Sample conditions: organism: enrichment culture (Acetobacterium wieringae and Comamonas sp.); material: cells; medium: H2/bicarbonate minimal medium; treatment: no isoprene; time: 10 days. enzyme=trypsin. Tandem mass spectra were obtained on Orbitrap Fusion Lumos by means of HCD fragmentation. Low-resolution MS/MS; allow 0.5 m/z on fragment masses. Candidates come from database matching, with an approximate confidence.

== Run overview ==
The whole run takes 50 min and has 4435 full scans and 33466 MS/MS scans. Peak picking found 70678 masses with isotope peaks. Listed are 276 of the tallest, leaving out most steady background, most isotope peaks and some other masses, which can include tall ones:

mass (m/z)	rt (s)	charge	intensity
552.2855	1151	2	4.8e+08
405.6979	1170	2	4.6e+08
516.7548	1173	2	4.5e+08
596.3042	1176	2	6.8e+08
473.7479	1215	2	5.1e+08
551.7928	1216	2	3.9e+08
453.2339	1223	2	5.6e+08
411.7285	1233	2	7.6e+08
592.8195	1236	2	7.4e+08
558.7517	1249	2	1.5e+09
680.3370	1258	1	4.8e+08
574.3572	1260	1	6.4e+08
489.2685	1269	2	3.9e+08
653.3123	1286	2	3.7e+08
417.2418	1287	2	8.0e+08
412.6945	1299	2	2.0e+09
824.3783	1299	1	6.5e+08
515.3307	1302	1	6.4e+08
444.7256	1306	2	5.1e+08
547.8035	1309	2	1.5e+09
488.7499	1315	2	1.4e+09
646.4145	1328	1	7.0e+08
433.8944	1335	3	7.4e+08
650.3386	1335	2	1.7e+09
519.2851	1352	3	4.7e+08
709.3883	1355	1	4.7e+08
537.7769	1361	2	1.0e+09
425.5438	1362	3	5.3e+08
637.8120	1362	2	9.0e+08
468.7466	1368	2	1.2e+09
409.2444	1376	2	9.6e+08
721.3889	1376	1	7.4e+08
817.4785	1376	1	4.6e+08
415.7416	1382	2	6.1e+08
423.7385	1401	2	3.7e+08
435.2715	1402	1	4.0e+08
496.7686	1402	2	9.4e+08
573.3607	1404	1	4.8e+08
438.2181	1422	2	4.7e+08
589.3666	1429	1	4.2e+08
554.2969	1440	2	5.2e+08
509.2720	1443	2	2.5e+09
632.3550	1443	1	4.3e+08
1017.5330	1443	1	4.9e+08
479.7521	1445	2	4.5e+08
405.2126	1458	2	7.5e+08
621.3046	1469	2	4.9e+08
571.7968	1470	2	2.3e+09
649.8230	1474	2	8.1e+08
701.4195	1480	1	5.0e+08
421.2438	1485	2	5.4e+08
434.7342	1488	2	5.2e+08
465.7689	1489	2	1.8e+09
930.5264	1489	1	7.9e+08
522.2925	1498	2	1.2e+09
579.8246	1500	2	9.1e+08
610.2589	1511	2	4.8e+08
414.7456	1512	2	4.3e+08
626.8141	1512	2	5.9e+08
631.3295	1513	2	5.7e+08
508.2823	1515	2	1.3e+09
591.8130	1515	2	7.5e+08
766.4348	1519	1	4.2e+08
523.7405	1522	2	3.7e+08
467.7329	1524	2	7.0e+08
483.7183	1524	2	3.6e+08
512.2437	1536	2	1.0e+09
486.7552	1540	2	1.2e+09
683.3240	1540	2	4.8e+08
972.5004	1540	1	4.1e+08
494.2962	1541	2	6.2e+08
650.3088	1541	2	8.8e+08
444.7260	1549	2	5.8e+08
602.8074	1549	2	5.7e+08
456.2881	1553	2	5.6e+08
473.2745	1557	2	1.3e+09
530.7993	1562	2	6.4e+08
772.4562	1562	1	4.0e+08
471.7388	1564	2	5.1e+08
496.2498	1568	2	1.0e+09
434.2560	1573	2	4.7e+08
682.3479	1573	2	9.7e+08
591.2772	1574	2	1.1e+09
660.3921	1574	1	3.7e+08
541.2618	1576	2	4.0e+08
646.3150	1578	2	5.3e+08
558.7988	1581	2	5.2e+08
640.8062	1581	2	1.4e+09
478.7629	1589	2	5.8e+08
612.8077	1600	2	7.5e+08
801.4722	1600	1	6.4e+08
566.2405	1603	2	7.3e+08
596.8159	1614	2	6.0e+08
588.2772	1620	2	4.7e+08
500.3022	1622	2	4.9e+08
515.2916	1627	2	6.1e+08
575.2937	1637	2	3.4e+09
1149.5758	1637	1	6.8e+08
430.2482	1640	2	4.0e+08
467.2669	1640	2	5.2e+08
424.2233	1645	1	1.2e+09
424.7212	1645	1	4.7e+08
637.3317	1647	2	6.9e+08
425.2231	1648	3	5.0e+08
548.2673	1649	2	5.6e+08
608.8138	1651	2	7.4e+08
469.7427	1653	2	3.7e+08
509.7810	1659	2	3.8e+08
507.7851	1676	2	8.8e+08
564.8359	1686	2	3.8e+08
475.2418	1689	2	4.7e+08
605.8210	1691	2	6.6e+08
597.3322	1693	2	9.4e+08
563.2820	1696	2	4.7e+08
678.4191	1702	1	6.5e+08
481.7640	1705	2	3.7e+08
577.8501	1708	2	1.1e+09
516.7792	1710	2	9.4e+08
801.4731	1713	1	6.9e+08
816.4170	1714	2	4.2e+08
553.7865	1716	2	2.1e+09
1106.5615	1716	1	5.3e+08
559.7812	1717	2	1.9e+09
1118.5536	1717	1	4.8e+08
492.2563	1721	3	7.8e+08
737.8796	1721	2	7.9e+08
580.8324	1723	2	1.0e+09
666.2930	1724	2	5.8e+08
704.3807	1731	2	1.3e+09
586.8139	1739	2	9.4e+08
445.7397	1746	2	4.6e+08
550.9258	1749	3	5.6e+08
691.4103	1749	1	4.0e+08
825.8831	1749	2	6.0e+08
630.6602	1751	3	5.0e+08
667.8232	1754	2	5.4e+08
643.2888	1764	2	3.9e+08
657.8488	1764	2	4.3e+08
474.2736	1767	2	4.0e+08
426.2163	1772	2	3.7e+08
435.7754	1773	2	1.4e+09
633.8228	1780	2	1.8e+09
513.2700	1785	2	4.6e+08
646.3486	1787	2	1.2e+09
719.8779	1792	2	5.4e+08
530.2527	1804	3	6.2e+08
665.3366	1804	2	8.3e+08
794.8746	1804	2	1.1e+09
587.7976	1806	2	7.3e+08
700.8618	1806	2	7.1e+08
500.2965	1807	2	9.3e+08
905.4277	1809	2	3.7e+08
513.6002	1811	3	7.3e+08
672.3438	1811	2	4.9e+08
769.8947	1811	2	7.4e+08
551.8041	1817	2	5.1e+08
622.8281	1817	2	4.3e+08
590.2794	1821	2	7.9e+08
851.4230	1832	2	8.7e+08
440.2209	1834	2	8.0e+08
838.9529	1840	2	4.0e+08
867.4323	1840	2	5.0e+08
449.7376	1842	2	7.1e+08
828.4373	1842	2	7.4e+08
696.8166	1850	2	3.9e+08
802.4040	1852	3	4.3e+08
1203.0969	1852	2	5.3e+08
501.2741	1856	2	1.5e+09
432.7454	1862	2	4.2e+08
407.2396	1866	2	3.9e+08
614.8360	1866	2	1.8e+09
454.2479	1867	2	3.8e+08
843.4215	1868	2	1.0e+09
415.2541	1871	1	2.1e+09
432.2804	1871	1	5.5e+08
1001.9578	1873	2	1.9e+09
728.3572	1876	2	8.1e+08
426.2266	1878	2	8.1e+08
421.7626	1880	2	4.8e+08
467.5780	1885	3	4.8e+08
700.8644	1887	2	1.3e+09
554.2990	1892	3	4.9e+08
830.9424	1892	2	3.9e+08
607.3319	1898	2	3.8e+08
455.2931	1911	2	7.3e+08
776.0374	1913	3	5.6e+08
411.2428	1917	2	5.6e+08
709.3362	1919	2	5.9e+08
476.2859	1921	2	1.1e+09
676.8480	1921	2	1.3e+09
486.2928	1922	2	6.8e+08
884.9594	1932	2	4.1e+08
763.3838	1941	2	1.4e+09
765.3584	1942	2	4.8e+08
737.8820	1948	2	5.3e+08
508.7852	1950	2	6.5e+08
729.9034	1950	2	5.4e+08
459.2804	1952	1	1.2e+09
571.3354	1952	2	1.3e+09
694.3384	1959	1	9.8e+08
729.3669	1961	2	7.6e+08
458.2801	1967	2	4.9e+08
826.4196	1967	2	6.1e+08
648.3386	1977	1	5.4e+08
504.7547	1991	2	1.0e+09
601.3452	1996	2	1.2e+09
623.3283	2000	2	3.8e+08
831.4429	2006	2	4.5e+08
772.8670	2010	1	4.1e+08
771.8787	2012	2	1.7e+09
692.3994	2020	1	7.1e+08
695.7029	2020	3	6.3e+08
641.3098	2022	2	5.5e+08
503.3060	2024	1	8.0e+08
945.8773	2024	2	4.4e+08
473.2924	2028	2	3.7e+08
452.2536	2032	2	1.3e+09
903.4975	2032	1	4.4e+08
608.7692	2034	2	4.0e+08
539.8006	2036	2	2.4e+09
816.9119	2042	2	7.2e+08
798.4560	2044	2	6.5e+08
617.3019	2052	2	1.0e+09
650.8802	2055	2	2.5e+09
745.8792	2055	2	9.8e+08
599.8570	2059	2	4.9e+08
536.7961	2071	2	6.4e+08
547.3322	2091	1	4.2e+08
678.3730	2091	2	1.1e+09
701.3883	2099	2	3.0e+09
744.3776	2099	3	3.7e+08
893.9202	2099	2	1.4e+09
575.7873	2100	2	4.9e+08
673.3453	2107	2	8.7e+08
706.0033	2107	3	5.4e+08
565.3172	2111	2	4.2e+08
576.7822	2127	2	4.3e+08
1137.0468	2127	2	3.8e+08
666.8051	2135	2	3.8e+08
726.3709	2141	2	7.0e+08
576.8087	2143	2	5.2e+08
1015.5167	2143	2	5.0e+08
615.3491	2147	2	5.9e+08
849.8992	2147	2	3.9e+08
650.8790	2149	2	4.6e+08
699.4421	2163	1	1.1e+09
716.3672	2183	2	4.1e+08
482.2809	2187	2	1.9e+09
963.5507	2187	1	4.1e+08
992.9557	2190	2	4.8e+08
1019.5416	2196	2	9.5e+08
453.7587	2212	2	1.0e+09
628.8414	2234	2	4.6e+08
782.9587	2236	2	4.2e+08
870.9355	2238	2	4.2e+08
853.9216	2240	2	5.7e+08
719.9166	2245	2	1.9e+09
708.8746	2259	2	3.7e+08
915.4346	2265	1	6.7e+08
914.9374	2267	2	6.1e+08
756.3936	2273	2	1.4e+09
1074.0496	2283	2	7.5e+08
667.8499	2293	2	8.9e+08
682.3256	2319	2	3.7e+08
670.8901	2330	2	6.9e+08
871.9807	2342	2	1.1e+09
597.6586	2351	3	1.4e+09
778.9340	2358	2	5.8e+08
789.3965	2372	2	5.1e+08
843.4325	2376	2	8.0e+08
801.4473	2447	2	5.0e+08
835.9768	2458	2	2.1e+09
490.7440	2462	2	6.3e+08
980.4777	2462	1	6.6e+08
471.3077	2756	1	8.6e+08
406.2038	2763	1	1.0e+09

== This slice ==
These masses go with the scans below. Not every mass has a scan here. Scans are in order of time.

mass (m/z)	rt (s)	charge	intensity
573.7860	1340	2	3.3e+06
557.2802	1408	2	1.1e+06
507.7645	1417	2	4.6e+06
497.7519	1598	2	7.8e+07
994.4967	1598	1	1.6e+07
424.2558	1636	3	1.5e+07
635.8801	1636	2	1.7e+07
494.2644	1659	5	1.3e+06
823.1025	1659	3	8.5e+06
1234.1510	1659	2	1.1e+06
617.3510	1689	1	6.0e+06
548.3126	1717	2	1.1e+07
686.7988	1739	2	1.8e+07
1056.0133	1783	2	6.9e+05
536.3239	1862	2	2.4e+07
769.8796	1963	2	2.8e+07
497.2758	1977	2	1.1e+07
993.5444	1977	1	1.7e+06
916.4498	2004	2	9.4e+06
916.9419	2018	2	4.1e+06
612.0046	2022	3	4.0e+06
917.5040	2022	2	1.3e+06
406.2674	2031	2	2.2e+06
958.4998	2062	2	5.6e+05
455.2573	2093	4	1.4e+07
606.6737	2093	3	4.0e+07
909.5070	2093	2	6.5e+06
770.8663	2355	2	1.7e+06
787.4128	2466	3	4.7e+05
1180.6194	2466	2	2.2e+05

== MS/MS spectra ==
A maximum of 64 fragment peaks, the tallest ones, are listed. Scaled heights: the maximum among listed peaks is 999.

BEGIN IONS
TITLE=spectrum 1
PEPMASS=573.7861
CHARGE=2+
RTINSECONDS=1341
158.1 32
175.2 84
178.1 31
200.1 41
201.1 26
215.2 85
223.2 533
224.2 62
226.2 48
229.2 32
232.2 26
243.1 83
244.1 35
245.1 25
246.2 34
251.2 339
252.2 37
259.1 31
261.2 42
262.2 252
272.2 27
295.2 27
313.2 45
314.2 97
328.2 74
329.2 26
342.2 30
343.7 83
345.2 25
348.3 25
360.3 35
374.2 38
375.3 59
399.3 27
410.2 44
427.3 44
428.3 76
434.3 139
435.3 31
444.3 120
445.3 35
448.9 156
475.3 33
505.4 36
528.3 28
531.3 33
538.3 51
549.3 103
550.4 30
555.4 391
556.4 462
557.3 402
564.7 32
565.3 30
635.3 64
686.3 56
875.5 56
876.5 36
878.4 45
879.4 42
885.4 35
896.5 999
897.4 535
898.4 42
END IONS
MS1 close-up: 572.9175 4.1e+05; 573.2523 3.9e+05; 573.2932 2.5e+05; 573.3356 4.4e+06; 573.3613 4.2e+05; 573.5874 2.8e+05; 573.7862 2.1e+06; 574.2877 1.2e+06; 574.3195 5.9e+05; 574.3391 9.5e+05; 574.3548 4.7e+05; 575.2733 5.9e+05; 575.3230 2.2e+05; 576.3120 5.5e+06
Sequence: HIPLHN[Deamidated]GDSR (firm)
Peak annotations: 896.5: y8, 897.4: y8 iso1, 223.2: a2, 251.2: b2, 262.2: y2, 448.9: y8^2, 434.3: y4, 444.3: b4-NH3, 549.3: y5, 175.2: y1, 343.7: y6^2, 686.3: y6, 878.4: y8-H2O, 885.4: b8, 445.3: b4-NH3 iso1, 360.3: y3-NH3, 531.3: y5-H2O, 435.3: y4 iso1, 550.4: y5 iso1, 348.3: b3

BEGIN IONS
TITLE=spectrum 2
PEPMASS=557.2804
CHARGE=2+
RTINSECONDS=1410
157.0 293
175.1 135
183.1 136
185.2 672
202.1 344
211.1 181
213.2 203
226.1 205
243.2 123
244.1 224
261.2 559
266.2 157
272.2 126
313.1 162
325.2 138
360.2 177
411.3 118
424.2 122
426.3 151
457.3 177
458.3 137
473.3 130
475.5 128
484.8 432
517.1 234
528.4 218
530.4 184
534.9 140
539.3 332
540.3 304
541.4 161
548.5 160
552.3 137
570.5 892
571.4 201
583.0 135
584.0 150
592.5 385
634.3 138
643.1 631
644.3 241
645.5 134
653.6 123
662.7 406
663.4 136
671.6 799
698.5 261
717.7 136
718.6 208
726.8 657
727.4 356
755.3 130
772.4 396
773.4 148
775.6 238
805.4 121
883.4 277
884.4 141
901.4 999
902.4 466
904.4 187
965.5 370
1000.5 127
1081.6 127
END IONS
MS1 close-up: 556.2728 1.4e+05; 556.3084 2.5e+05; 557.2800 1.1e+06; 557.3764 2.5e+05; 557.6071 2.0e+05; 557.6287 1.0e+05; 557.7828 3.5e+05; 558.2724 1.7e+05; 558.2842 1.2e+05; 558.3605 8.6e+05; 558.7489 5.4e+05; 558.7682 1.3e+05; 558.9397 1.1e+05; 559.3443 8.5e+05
Sequence: LVEEDAANPR (firm)
Peak annotations: 901.4: y8, 185.2: a2, 643.1: y6, 902.4: y8 iso1, 772.4: y7, 157.0: y1-H2O, 883.4: y8-H2O, 528.4: y5, 213.2: b2, 457.3: y4, 548.5: precursor-H2O^2, 773.4: y7 iso1, 884.4: y8-H2O iso1, 175.1: y1, 1000.5: y9, 272.2: y2

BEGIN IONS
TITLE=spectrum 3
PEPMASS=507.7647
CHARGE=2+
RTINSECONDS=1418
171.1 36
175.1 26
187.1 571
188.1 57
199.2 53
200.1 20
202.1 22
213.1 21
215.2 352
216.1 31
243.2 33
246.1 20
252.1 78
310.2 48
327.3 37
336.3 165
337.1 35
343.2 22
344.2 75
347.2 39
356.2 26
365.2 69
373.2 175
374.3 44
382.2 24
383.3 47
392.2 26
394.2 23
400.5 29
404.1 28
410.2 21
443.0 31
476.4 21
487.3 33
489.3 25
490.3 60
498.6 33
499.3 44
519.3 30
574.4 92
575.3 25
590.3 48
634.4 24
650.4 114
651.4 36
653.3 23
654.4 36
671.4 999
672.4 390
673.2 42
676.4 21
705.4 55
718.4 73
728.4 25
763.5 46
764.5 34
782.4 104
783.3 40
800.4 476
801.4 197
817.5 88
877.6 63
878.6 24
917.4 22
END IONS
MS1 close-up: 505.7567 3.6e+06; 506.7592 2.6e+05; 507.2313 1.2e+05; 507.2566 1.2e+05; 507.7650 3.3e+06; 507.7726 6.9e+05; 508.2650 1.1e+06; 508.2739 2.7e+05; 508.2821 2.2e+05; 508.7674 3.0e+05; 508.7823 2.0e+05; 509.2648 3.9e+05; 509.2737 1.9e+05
Sequence: TLEPSNPTR (firm)
Peak annotations: 671.4: y6, 187.1: a2, 800.4: y7, 672.4: y6 iso1, 215.2: b2, 801.4: y7 iso1, 373.2: y3, 336.3: y6^2, 782.4: y7-H2O, 574.4: y5, 344.2: b3, 374.3: y3 iso1, 654.4: y6-NH3, 487.3: y4, 356.2: y3-NH3, 175.1: y1, 575.3: y5 iso1, 653.3: y6-H2O

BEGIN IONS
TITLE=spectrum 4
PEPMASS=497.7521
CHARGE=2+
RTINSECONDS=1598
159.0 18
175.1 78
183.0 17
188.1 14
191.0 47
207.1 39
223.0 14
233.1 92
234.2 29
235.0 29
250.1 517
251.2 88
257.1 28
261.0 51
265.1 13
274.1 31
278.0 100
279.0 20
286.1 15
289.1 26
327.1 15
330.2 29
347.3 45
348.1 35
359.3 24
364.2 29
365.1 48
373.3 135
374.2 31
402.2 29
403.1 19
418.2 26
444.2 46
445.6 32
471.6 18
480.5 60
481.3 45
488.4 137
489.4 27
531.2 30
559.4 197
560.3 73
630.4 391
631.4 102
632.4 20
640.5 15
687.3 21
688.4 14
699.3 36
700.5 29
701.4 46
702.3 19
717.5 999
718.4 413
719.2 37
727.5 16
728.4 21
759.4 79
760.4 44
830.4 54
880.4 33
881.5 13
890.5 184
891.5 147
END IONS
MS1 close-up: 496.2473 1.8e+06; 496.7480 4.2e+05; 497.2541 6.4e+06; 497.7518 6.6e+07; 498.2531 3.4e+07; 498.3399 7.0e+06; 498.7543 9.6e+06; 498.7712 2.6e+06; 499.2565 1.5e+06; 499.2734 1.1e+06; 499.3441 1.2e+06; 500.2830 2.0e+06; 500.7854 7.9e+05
Sequence: NYSAADVVR (firm)
Peak annotations: 717.5: y7, 250.1: a2, 718.4: y7 iso1, 630.4: y6, 559.4: y5, 488.4: y4, 373.3: y3, 631.4: y6 iso1, 278.0: b2, 175.1: y1, 560.3: y5 iso1, 261.0: b2-NH3, 365.1: b3, 347.3: b3-H2O, 699.3: y7-H2O, 880.4: y8, 374.2: y3 iso1, 274.1: y2, 257.1: y2-NH3, 489.4: y4 iso1, 418.2: b4-H2O, 359.3: y7^2, 881.5: y8 iso1

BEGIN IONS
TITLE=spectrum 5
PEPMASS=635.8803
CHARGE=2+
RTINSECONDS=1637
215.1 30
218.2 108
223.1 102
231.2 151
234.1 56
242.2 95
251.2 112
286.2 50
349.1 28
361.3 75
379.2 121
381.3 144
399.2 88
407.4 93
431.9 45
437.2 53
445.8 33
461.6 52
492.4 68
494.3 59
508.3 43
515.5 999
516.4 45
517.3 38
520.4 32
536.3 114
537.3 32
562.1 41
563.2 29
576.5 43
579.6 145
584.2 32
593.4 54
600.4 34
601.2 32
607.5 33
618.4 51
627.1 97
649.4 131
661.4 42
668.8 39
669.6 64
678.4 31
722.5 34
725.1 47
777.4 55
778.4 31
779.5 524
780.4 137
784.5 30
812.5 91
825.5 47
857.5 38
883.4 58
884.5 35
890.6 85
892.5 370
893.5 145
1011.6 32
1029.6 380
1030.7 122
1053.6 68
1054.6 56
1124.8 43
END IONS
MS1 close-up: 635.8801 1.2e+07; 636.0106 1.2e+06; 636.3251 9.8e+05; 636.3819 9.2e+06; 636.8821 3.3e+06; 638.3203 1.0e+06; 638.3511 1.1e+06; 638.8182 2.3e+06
Sequence: LKHIGEVLYAK (firm)
Peak annotations: 515.5: y9^2, 779.5: y7, 1029.6: y9, 892.5: y8, 893.5: y8 iso1, 579.6: y10^2, 381.3: y3, 780.4: y7 iso1, 1030.7: y9 iso1, 379.2: b3, 218.2: y2, 627.1: precursor-H2O^2, 242.2: b2, 890.6: b8, 361.3: b3-H2O, 1053.6: b9, 492.4: b4, 494.3: y4, 1054.6: b9 iso1, 777.4: b7, 593.4: y5, 1124.8: b10, 661.4: b6-NH3, 722.5: y6, 1011.6: y9-H2O, 778.4: b7 iso1, 678.4: b6

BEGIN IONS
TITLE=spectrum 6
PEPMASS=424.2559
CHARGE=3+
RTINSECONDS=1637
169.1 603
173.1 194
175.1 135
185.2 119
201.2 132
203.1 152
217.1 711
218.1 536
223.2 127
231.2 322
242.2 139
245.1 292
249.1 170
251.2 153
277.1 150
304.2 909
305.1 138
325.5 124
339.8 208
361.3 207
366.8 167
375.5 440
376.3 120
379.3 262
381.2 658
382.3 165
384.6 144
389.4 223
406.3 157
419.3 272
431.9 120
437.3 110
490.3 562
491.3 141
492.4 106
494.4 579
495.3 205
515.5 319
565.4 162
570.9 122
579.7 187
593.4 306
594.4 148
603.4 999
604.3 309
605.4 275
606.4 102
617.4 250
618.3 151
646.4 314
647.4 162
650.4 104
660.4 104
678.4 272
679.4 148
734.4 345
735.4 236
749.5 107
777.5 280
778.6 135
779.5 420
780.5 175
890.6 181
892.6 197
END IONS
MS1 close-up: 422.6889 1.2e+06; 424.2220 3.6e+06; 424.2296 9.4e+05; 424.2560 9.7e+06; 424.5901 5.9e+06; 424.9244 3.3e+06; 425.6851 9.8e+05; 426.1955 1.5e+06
Same neutral mass as scan 5, in a different charge state and at about the same time. The peaks in common include scan 5's b8, y3, y4, y5, y7, y8, y9^2 and y10^2.
Sequence: LKHIGEVLYAK (firm)
Peak annotations: 381.2: y3, 494.4: y4, 779.5: y7, 515.5: y9^2, 593.4: y5, 777.5: b7, 678.4: b6, 379.3: b3, 389.4: b7^2, 339.8: b6^2, 361.3: b3-H2O, 495.3: y4 iso1, 892.6: y8, 579.7: y10^2, 890.6: b8, 780.5: y7 iso1, 382.3: y3 iso1, 679.4: b6 iso1, 594.4: y5 iso1, 242.2: b2, 778.6: b7 iso1, 201.2: y2-NH3, 660.4: b6-H2O

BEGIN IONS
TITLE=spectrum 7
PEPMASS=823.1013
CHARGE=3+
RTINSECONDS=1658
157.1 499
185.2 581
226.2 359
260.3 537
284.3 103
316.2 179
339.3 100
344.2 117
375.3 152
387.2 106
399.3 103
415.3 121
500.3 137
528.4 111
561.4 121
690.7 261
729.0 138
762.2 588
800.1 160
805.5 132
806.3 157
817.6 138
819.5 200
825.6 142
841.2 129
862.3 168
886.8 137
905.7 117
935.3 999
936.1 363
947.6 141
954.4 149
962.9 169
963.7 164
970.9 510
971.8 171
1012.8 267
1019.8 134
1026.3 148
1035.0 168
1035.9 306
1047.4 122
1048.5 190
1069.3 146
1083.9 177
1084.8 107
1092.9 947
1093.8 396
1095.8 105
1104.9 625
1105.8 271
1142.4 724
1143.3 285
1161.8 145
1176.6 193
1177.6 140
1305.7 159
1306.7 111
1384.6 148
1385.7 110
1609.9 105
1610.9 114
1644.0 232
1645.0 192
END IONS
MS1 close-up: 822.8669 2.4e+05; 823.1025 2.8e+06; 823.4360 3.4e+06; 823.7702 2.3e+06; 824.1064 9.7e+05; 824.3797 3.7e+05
Sequence: ALVDEAPKPLKEGATKEEADDIK (firm)
Peak annotations: 935.3: y17^2, 1092.9: y20^2, 1142.4: y21^2, 1104.9: b21^2, 762.2: y21^3, 185.2: b2, 260.3: y2, 970.9: y18^2, 157.1: a2, 690.7: y19^3 or y6, 1644.0: y15, 819.5: y7, 1176.6: y11, 1645.0: y15 iso1, 1048.5: y9, 1035.0: y19^2, 1305.7: y12, 375.3: y3, 954.4: b18^2, 1026.3: y19-H2O^2, 947.6: y8, 1177.6: y11 iso1, 729.0: y20^3, 886.8: y16^2, 500.3: a5, 1047.4: b20^2, 561.4: y5, 528.4: b5, 1306.7: y12 iso1, 1095.8: b21-H2O^2, 284.3: b3, 399.3: b4

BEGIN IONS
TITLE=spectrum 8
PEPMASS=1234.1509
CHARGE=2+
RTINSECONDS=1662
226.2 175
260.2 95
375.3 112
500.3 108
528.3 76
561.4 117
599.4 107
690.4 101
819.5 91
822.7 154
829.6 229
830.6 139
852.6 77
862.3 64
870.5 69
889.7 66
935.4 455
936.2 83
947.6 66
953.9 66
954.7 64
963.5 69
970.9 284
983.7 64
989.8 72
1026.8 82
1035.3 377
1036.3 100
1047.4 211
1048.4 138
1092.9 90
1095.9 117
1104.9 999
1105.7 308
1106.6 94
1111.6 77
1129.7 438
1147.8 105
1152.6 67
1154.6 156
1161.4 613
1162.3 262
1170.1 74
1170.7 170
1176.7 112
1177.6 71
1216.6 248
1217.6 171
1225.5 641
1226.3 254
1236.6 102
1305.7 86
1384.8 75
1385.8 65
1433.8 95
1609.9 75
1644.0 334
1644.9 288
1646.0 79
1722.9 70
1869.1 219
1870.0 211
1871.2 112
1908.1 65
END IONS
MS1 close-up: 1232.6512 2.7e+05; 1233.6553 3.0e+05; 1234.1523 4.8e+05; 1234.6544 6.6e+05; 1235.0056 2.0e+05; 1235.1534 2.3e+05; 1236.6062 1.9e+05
Same neutral mass as scan 7, in a different charge state and at about the same time. The peaks in common include scan 7's y8, y11, y12, y15, y17^2, y18^2, y19^2 and y20^2.
Sequence: ALVDEAPKPLKEGATKEEADDIK (firm)
Peak annotations: 1104.9: b21^2, 1225.5: precursor-H2O^2, 1161.4: b22^2, 935.4: y17^2, 1035.3: y19^2, 1644.0: y15, 1644.9: y15 iso1, 970.9: y18^2, 1869.1: y17, 1870.0: y17 iso1, 822.7: y15^2, 561.4: y5, 375.3: y3, 1176.7: y11, 500.3: a5, 599.4: b6, 690.4: y6, 260.2: y2, 1433.8: y13, 819.5: y7, 1092.9: y20^2, 1305.7: y12, 528.3: b5, 1177.6: y11 iso1, 947.6: y8, 889.7: b17^2

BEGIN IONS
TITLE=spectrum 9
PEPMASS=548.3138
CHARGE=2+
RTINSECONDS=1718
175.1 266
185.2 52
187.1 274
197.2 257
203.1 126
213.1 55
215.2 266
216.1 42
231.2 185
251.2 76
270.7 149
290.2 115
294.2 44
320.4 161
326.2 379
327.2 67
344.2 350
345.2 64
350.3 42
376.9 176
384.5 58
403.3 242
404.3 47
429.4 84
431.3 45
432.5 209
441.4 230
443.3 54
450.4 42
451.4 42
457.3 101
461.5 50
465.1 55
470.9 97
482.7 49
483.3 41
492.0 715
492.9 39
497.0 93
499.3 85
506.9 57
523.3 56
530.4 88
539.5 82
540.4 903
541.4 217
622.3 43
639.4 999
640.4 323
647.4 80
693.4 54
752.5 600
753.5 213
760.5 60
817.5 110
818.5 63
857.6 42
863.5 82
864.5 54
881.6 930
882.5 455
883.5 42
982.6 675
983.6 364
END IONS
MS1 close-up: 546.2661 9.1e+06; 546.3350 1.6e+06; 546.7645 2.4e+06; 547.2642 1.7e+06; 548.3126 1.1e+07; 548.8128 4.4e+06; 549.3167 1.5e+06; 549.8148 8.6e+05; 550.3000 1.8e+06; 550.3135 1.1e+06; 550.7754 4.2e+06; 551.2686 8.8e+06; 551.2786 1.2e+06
Sequence: ITEIVHIDR (firm)
Peak annotations: 639.4: y5, 881.6: y7, 540.4: y4, 492.0: y8^2, 982.6: y8, 752.5: y6, 882.5: y7 iso1, 326.2: b3-H2O, 983.6: y8 iso1, 344.2: b3, 640.4: y5 iso1, 187.1: a2, 215.2: b2, 175.1: y1, 197.2: b2-H2O, 403.3: y3, 441.4: y7^2, 541.4: y4 iso1, 753.5: y6 iso1, 432.5: y7-H2O^2, 376.9: y6^2, 320.4: y5^2, 270.7: y4^2, 290.2: y2, 457.3: b4, 539.5: precursor-H2O^2, 863.5: y7-H2O, 523.3: y4-NH3, 693.4: b6, 404.3: y3 iso1, 622.3: y5-NH3

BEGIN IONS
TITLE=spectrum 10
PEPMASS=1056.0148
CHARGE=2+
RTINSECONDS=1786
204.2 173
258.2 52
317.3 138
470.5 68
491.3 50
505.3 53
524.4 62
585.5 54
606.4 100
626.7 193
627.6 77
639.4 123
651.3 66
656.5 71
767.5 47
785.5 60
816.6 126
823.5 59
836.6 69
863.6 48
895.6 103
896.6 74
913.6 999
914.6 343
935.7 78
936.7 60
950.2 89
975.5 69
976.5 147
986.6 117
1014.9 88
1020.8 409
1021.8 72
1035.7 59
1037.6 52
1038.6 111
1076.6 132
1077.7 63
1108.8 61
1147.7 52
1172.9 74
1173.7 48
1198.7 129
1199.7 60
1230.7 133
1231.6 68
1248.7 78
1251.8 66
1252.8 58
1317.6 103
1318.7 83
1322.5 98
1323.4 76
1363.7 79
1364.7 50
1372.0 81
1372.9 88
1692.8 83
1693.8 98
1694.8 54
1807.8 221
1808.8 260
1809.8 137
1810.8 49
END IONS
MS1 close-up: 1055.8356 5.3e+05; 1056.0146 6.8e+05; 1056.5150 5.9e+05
Sequence: LVKEDYDTAYPPLTDDQK (firm)
Peak annotations: 913.6: y8, 914.6: y8 iso1, 1230.7: y11-H2O, 1076.6: y9, 1198.7: b10, 816.6: y7, 639.4: b11-H2O^2, 895.6: y8-H2O, 606.4: y5, 950.2: y16^2, 1363.7: y12, 1248.7: y11, 470.5: b4, 1077.7: y9 iso1, 1199.7: b10 iso1, 1035.7: b9, 585.5: b5, 505.3: y4, 258.2: y2-NH3, 1147.7: y10, 1364.7: y12 iso1, 863.6: b7

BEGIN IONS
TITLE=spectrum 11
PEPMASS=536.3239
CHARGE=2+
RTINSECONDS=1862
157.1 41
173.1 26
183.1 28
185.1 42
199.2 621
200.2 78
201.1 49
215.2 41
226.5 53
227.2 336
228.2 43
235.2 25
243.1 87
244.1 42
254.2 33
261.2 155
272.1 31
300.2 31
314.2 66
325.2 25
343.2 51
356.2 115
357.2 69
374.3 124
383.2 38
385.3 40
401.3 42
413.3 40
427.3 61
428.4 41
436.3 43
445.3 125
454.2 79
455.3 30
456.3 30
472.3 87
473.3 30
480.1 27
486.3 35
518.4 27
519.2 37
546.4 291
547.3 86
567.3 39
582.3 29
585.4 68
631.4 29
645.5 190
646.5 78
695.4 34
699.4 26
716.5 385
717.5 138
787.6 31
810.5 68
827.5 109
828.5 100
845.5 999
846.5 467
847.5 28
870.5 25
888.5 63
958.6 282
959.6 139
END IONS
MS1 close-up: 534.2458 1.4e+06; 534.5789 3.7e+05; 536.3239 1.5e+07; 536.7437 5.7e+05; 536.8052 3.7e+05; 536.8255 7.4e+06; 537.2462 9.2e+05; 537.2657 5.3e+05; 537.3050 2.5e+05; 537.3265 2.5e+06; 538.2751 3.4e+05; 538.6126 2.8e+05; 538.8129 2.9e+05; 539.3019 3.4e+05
Sequence: ILEAVTAINK (firm)
Peak annotations: 845.5: y8, 199.2: a2, 846.5: y8 iso1, 716.5: y7, 227.2: b2, 546.4: y5, 958.6: y9, 645.5: y6, 261.2: y2, 959.6: y9 iso1, 717.5: y7 iso1, 445.3: y4, 374.3: y3, 356.2: b3, 827.5: y8-H2O, 243.1: y2-H2O, 547.3: y5 iso1, 646.5: y6 iso1

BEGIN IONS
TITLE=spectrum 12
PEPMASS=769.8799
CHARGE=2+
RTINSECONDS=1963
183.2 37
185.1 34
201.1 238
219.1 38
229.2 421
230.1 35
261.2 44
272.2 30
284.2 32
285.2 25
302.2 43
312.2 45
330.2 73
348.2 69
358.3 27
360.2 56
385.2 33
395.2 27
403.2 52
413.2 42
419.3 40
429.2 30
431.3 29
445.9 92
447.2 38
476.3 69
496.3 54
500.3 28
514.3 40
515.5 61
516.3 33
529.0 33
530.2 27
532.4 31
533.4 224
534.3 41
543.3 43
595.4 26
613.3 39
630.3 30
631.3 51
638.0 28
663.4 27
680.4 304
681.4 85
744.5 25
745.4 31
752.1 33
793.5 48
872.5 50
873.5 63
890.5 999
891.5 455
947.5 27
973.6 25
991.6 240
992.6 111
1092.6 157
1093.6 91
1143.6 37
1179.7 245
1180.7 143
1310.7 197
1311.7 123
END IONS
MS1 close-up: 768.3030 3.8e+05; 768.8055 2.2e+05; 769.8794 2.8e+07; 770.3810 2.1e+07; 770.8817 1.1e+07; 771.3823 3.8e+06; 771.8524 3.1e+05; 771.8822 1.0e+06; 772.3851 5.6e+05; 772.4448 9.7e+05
Sequence: VEMSTTPIFGGASNK (firm)
Peak annotations: 890.5: y9, 891.5: y9 iso1, 229.2: b2, 680.4: y7, 1179.7: y12, 991.6: y10, 201.1: a2, 533.4: y6, 1310.7: y13, 1092.6: y11, 1180.7: y12 iso1, 1311.7: y13 iso1, 992.6: y10 iso1, 445.9: y9^2, 1093.6: y11 iso1, 681.4: y7 iso1, 330.2: y3-H2O, 348.2: y3, 476.3: y5, 873.5: y9-NH3, 360.2: b3, 496.3: y10^2, 631.3: b6-H2O, 872.5: y9-H2O, 793.5: y8, 261.2: y2, 534.3: y6 iso1, 447.2: b4, 429.2: b4-H2O, 663.4: y7-NH3, 973.6: y10-H2O

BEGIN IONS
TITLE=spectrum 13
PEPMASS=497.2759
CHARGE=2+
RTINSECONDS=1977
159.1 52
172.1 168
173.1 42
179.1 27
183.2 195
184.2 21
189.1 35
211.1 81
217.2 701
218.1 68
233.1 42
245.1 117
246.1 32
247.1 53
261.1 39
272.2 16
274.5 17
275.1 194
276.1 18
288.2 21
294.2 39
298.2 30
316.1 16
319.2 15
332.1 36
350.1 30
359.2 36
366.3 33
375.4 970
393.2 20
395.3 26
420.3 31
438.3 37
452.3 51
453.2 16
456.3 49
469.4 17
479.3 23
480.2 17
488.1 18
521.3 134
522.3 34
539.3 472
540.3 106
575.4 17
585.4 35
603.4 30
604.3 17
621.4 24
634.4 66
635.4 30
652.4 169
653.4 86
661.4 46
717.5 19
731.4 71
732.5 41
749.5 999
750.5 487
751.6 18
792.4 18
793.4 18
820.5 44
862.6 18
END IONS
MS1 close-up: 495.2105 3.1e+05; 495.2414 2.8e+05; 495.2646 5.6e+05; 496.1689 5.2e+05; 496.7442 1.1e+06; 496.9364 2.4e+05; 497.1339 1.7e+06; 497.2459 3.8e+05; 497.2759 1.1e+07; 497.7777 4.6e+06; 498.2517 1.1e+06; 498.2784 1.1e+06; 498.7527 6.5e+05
Sequence: MIPISGTFK (firm)
Peak annotations: 749.5: y7, 375.4: y7^2, 217.2: a2, 750.5: y7 iso1, 539.3: y5, 652.4: y6, 521.3: y5-H2O, 245.1: b2, 540.3: y5 iso1, 653.4: y6 iso1, 731.4: y7-H2O, 634.4: y6-H2O, 452.3: y4, 294.2: y2, 395.3: y3, 453.2: y4 iso1

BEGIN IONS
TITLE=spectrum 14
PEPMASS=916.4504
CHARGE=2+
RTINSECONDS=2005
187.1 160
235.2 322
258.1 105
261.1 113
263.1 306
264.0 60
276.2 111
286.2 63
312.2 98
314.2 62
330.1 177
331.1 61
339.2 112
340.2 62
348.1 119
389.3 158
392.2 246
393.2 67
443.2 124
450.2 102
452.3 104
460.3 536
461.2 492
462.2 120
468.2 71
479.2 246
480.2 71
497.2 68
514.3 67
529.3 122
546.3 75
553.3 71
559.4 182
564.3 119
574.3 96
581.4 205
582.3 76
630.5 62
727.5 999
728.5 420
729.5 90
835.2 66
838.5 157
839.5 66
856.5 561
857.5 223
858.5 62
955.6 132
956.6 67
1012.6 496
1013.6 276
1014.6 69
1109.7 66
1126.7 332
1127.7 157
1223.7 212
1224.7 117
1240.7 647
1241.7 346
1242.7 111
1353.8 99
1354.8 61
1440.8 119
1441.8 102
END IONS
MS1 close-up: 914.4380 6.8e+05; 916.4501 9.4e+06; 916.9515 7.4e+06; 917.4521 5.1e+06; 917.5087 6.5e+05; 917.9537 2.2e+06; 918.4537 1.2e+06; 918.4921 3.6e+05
Sequence: MMESINNGVEPAVALEK (firm)
Peak annotations: 727.5: y7, 1240.7: y12, 856.5: y8, 460.3: y4, 1012.6: y10, 728.5: y7 iso1, 1241.7: y12 iso1, 1126.7: y11, 235.2: a2, 263.1: b2, 1013.6: y10 iso1, 479.2: b4, 392.2: b3, 857.5: y8 iso1, 1223.7: y12-NH3, 559.4: y5, 389.3: y3, 838.5: y8-H2O, 1127.7: y11 iso1, 955.6: y9, 443.2: y4-NH3, 564.3: a5, 1440.8: y14, 1224.7: y12-NH3 iso1, 276.2: y2, 258.1: y2-H2O, 1441.8: y14 iso1, 1353.8: y13, 574.3: b5-H2O, 480.2: b4 iso1, 956.6: y9 iso1, 393.2: b3 iso1, 1109.7: y11-NH3, 630.5: y6

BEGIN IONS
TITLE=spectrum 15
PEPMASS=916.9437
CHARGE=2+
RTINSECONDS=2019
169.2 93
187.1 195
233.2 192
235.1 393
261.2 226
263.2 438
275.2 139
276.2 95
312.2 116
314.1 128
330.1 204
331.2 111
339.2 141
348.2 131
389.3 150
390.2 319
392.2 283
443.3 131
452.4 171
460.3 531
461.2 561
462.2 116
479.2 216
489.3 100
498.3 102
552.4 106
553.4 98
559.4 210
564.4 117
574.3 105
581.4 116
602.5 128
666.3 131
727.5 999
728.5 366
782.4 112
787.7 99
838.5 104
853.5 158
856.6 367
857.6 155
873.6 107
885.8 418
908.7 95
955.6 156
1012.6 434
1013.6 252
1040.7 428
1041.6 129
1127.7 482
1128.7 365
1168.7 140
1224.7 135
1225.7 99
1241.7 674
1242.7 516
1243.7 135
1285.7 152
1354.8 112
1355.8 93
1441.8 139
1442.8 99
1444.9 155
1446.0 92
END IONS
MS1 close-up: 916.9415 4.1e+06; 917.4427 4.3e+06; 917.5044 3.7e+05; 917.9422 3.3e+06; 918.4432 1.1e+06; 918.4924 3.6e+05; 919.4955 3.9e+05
Relative to scan 14, this peptide measures about 0.99 Da heavier. Shared peaks include scan 14's y2, y3, y4, y5, y7, y8, y9 and y10.
Sequence: MMESINN[Deamidated]GVEPAVALEK (good)
Peak annotations: 727.5: y7, 1241.7: y12, 461.2: b4-H2O, 460.3: y4, 1242.7: y12 iso1, 1127.7: y11, 263.2: b2, 1012.6: y10, 235.1: a2, 856.6: y8, 728.5: y7 iso1, 1128.7: y11 iso1, 392.2: b3, 1013.6: y10 iso1, 479.2: b4, 559.4: y5, 955.6: y9, 857.6: y8 iso1, 389.3: y3, 1441.8: y14, 1224.7: y12-NH3, 443.3: y4-NH3, 564.4: a5 or y11^2, 462.2: b4-H2O iso1, 1354.8: y13, 574.3: b5-H2O, 838.5: y8-H2O, 1225.7: y12-NH3 iso1, 1442.8: y14 iso1, 276.2: y2, 1355.8: y13 iso1

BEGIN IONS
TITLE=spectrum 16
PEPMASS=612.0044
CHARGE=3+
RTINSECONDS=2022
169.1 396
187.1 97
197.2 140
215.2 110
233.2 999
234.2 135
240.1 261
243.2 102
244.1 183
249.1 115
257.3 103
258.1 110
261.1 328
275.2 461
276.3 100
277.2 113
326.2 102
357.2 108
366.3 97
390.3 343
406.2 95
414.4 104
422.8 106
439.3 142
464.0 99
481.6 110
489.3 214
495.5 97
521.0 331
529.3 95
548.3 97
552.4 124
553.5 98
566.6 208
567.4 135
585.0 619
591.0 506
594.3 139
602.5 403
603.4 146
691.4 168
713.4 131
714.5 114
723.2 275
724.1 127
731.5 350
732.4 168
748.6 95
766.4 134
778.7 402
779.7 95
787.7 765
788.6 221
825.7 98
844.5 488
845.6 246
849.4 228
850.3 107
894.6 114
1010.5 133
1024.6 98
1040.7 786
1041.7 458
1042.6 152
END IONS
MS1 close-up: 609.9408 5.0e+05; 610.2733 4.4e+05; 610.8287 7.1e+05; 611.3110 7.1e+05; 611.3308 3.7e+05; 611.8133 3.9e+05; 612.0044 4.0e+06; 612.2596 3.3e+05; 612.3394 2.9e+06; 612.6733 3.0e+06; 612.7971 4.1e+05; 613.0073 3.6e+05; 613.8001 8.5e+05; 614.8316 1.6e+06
Sequence: M[Oxidation]IEFEKPVIEIVDKK (firm)
Peak annotations: 233.2: a2, 1040.7: y9, 787.7: y13^2, 585.0: y10^2, 844.5: y7 or b14^2, 275.2: y2, 1041.7: y9 iso1, 602.5: y5, 731.5: y6, 390.3: y3 or b3, 521.0: y9^2, 261.1: b2, 723.2: y12^2 or b12^2, 489.3: y4, 732.4: y6 iso1, 603.4: y5 iso1, 766.4: a6, 713.4: y6-H2O, 552.4: b9^2, 422.8: y7^2, 257.3: y2-H2O, 366.3: y6^2

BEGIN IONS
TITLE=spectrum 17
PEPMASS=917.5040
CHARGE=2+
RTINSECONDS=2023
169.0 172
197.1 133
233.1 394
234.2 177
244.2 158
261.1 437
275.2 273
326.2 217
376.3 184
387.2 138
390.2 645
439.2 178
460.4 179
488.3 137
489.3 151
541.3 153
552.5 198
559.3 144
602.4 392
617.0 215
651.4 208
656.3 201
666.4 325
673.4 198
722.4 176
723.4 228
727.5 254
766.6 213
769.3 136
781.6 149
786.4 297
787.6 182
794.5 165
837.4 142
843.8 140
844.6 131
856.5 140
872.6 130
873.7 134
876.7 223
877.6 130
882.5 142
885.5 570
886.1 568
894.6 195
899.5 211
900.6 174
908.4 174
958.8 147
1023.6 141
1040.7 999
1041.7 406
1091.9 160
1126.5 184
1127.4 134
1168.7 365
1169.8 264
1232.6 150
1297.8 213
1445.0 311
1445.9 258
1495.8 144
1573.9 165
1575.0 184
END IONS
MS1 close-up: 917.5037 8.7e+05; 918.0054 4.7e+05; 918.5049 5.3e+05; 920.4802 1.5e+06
Same neutral mass as scan 16, at another charge and at about the same time. Recurring here: scan 16's b2, b9^2, y2, y4, y5 and y9.
Sequence: M[Oxidation]IEFEKPVIEIVDKK (firm)
Peak annotations: 1040.7: y9, 390.2: b3 or y3, 261.1: b2, 1041.7: y9 iso1, 233.1: a2, 602.4: y5, 1168.7: y10, 666.4: b5, 1445.0: y12, 275.2: y2, 1169.8: y10 iso1, 1445.9: y12 iso1, 617.0: b10^2, 1297.8: y11, 552.5: b9^2, 673.4: b11^2, 1575.0: y13 iso1, 908.4: precursor-H2O^2, 794.5: b6, 1573.9: y13, 244.2: b2-NH3, 489.3: y4, 1232.6: b10, 844.6: y7

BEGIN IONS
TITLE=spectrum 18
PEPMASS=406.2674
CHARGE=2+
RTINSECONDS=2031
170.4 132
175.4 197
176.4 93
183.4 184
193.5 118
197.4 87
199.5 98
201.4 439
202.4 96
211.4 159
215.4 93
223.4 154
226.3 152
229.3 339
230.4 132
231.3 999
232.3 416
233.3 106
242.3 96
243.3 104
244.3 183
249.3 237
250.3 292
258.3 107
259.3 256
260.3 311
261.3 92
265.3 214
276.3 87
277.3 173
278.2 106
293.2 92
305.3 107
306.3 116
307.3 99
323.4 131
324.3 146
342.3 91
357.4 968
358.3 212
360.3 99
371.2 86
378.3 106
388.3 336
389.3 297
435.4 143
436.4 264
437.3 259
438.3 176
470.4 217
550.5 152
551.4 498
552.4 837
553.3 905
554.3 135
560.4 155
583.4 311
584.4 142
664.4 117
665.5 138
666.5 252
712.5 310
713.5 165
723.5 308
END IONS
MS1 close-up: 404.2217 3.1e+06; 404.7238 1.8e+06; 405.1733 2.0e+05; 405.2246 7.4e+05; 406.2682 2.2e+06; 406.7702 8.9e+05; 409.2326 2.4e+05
Sequence: VEILPLK (good)
Peak annotations: 357.4: y3, 552.4: b5, 260.3: y2, 583.4: y5, 712.5: y6, 470.4: y4, 358.3: y3 iso1, 713.5: y6 iso1, 324.3: b3-H2O, 584.4: y5 iso1, 665.5: b6, 342.3: b3

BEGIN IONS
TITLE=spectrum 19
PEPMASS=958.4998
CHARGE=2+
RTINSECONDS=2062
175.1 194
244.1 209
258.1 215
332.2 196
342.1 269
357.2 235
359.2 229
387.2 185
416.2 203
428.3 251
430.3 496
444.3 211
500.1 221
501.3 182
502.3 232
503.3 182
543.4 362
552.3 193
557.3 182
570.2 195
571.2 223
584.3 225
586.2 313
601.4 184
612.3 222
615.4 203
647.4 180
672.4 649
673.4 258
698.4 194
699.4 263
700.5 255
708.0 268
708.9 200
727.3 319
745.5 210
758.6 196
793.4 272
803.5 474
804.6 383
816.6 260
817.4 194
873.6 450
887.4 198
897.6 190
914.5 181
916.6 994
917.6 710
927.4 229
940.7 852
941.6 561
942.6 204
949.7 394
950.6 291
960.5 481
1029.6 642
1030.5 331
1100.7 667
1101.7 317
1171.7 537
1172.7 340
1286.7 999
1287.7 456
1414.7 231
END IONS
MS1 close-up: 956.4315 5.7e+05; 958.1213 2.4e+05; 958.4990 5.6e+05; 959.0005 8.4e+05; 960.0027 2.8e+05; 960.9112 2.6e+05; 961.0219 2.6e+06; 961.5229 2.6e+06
Sequence: AVSEDKDAAILMGINVNR (firm)
Peak annotations: 1286.7: y12, 916.6: y8, 917.6: y8 iso1, 1100.7: y10, 672.4: y6, 1029.6: y9, 1171.7: y11, 803.5: y7, 1287.7: y12 iso1, 873.6: y16^2, 949.7: precursor-H2O^2, 1172.7: y11 iso1, 1030.5: y9 iso1, 727.3: b7-H2O, 1101.7: y10 iso1, 708.0: y13^2 or b14^2, 673.4: y6 iso1, 502.3: b5 or y4, 1414.7: b14 or y13, 359.2: a4, 612.3: b6-H2O, 258.1: b3, 444.3: b9^2, 745.5: b7, 615.4: y5, 887.4: b9, 175.1: y1, 387.2: b4

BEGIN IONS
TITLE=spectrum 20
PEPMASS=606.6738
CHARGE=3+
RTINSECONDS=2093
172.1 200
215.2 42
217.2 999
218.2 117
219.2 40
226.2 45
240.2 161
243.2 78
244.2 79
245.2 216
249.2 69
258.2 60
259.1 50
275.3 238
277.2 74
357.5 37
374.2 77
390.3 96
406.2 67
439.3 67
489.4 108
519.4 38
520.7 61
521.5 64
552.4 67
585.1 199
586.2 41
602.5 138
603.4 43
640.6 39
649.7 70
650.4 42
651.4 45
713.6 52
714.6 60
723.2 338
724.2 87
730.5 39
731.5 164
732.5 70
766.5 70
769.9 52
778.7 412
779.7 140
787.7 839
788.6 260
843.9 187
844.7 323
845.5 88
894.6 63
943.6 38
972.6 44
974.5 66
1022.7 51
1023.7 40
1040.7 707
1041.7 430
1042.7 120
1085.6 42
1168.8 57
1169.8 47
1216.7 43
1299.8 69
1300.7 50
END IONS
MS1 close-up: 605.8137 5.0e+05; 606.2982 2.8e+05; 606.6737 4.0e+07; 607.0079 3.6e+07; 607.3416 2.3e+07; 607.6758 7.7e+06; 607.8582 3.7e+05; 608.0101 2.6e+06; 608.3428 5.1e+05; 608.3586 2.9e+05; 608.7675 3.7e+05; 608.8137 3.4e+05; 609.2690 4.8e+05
Compared with scan 16, this peptide measures about 15.99 Da lighter. The peaks in common include that scan's y2, y4, y5, y6, y9, y10^2 and y13^2. Shifted by that mass: scan 16's b2 to 245.2.
Sequence: MIEFEKPVIEIVDKK (firm)
Peak annotations: 217.2: a2, 787.7: y13^2, 1040.7: y9, 1041.7: y9 iso1, 778.7: y13-H2O^2, 723.2: y12^2, 275.3: y2, 245.2: b2, 585.1: y10^2, 843.9: y14^2, 731.5: y6, 602.5: y5, 489.4: y4, 390.3: y3, 374.2: b3, 649.7: y11^2, 732.5: y6 iso1, 974.5: b8, 1168.8: y10, 713.6: y6-H2O, 1169.8: y10 iso1, 1216.7: b10, 603.4: y5 iso1, 650.4: b5, 943.6: y8

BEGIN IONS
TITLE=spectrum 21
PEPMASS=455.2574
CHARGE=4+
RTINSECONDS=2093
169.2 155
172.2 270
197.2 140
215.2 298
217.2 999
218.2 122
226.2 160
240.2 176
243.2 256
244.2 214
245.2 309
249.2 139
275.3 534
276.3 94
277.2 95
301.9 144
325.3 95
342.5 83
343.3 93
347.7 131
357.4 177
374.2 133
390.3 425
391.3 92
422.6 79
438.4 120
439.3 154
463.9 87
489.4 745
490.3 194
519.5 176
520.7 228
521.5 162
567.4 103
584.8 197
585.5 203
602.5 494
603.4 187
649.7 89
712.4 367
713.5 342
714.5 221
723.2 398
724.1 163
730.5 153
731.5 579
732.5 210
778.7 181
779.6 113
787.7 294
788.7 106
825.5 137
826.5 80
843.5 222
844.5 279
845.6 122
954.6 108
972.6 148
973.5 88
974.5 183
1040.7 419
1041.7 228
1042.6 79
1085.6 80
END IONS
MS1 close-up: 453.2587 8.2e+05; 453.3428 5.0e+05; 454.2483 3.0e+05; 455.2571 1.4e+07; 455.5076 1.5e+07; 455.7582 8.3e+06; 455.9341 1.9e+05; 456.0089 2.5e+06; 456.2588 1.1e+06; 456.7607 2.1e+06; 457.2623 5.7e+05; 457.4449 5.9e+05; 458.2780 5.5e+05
The same neutral mass as scan 20, at another charge and at about the same time. Recurring here: that scan's y3, y4, y5, y6, y9, y11^2, y12^2 and y13^2.
Sequence: MIEFEKPVIEIVDKK (firm)
Peak annotations: 217.2: a2, 489.4: y4, 731.5: y6, 275.3: y2, 602.5: y5, 390.3: y3, 1040.7: y9, 723.2: y12^2, 245.2: b2, 787.7: y13^2, 844.5: y7, 1041.7: y9 iso1, 732.5: y6 iso1, 490.3: y4 iso1, 603.4: y5 iso1, 974.5: b8, 301.9: y5^2, 374.2: b3, 845.6: y7 iso1, 438.4: b7^2, 391.3: y3 iso1, 649.7: y11^2, 422.6: y7^2

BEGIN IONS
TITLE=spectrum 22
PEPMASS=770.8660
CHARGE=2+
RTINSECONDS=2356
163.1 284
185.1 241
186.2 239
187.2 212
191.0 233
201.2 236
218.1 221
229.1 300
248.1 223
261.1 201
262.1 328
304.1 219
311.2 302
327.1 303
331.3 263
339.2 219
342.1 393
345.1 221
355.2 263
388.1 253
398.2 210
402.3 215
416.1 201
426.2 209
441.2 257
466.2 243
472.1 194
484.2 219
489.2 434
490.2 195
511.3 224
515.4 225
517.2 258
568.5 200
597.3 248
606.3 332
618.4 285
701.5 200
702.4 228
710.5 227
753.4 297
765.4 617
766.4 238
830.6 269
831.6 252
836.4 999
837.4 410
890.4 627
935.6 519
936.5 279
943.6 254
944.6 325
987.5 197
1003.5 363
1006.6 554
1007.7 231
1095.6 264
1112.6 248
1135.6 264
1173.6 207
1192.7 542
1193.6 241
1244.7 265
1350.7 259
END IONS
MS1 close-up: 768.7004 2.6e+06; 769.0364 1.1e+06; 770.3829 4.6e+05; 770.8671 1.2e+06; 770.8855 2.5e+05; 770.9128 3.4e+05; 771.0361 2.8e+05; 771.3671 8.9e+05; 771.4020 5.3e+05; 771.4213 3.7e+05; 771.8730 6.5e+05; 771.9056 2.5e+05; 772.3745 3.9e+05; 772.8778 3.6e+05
Sequence: no confident match

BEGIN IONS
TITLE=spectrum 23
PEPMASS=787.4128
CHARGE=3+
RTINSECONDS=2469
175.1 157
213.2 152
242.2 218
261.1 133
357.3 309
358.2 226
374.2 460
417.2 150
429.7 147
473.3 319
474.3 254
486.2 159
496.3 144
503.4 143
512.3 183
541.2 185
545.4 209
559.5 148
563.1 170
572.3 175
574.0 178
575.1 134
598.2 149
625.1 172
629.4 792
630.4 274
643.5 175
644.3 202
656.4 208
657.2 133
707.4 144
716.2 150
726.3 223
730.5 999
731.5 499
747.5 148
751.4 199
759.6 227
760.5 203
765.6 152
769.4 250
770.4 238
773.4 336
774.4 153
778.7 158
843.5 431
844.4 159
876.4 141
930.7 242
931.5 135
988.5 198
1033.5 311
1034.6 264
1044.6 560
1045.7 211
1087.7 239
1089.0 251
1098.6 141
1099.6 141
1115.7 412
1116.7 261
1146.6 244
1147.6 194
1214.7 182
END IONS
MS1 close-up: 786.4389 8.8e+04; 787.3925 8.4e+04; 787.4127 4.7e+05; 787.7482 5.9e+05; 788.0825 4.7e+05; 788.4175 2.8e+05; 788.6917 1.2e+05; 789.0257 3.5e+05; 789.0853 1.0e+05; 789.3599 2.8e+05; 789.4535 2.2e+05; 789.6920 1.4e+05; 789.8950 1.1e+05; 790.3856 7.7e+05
Sequence: LQDMGVEPYLVANSLTGVVAQR (firm)
Peak annotations: 730.5: y7, 629.4: y6, 1044.6: y10, 731.5: y7 iso1, 374.2: y3, 843.5: y8, 1115.7: y11, 773.4: b7, 473.3: y4, 1033.5: b9, 357.3: b3, 630.4: y6 iso1, 1116.7: y11 iso1, 1146.6: b10, 930.7: y9, 759.6: b14^2, 242.2: b2, 1045.7: y10 iso1, 545.4: b5, 644.3: b6, 1147.6: b10 iso1, 1214.7: y12, 572.3: y5, 844.4: y8 iso1, 175.1: y1, 774.4: b7 iso1, 716.2: b13^2, 1098.6: y11-NH3, 931.5: y9 iso1

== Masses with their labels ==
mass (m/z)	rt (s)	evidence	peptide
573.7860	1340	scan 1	HIPLHN[Deamidated]GDSR
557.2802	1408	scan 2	LVEEDAANPR
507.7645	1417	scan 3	TLEPSNPTR
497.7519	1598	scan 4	NYSAADVVR
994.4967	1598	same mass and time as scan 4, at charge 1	NYSAADVVR
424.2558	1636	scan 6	LKHIGEVLYAK
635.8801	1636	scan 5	LKHIGEVLYAK
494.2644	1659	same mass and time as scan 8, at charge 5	ALVDEAPKPLKEGATKEEADDIK
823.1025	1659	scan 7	ALVDEAPKPLKEGATKEEADDIK
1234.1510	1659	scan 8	ALVDEAPKPLKEGATKEEADDIK
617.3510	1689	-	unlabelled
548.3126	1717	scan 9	ITEIVHIDR
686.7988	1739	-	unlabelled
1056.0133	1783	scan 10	LVKEDYDTAYPPLTDDQK
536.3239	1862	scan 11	ILEAVTAINK
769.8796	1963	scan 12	VEMSTTPIFGGASNK
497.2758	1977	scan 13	MIPISGTFK
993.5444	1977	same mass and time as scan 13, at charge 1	MIPISGTFK
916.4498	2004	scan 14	MMESINNGVEPAVALEK
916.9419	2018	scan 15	MMESINN[Deamidated]GVEPAVALEK
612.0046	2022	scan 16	M[Oxidation]IEFEKPVIEIVDKK
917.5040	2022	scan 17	M[Oxidation]IEFEKPVIEIVDKK
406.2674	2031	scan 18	VEILPLK
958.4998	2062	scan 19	AVSEDKDAAILMGINVNR
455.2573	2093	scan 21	MIEFEKPVIEIVDKK
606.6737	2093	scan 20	MIEFEKPVIEIVDKK
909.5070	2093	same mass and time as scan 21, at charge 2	MIEFEKPVIEIVDKK
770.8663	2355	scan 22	unlabelled
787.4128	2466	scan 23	LQDMGVEPYLVANSLTGVVAQR
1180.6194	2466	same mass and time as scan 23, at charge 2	LQDMGVEPYLVANSLTGVVAQR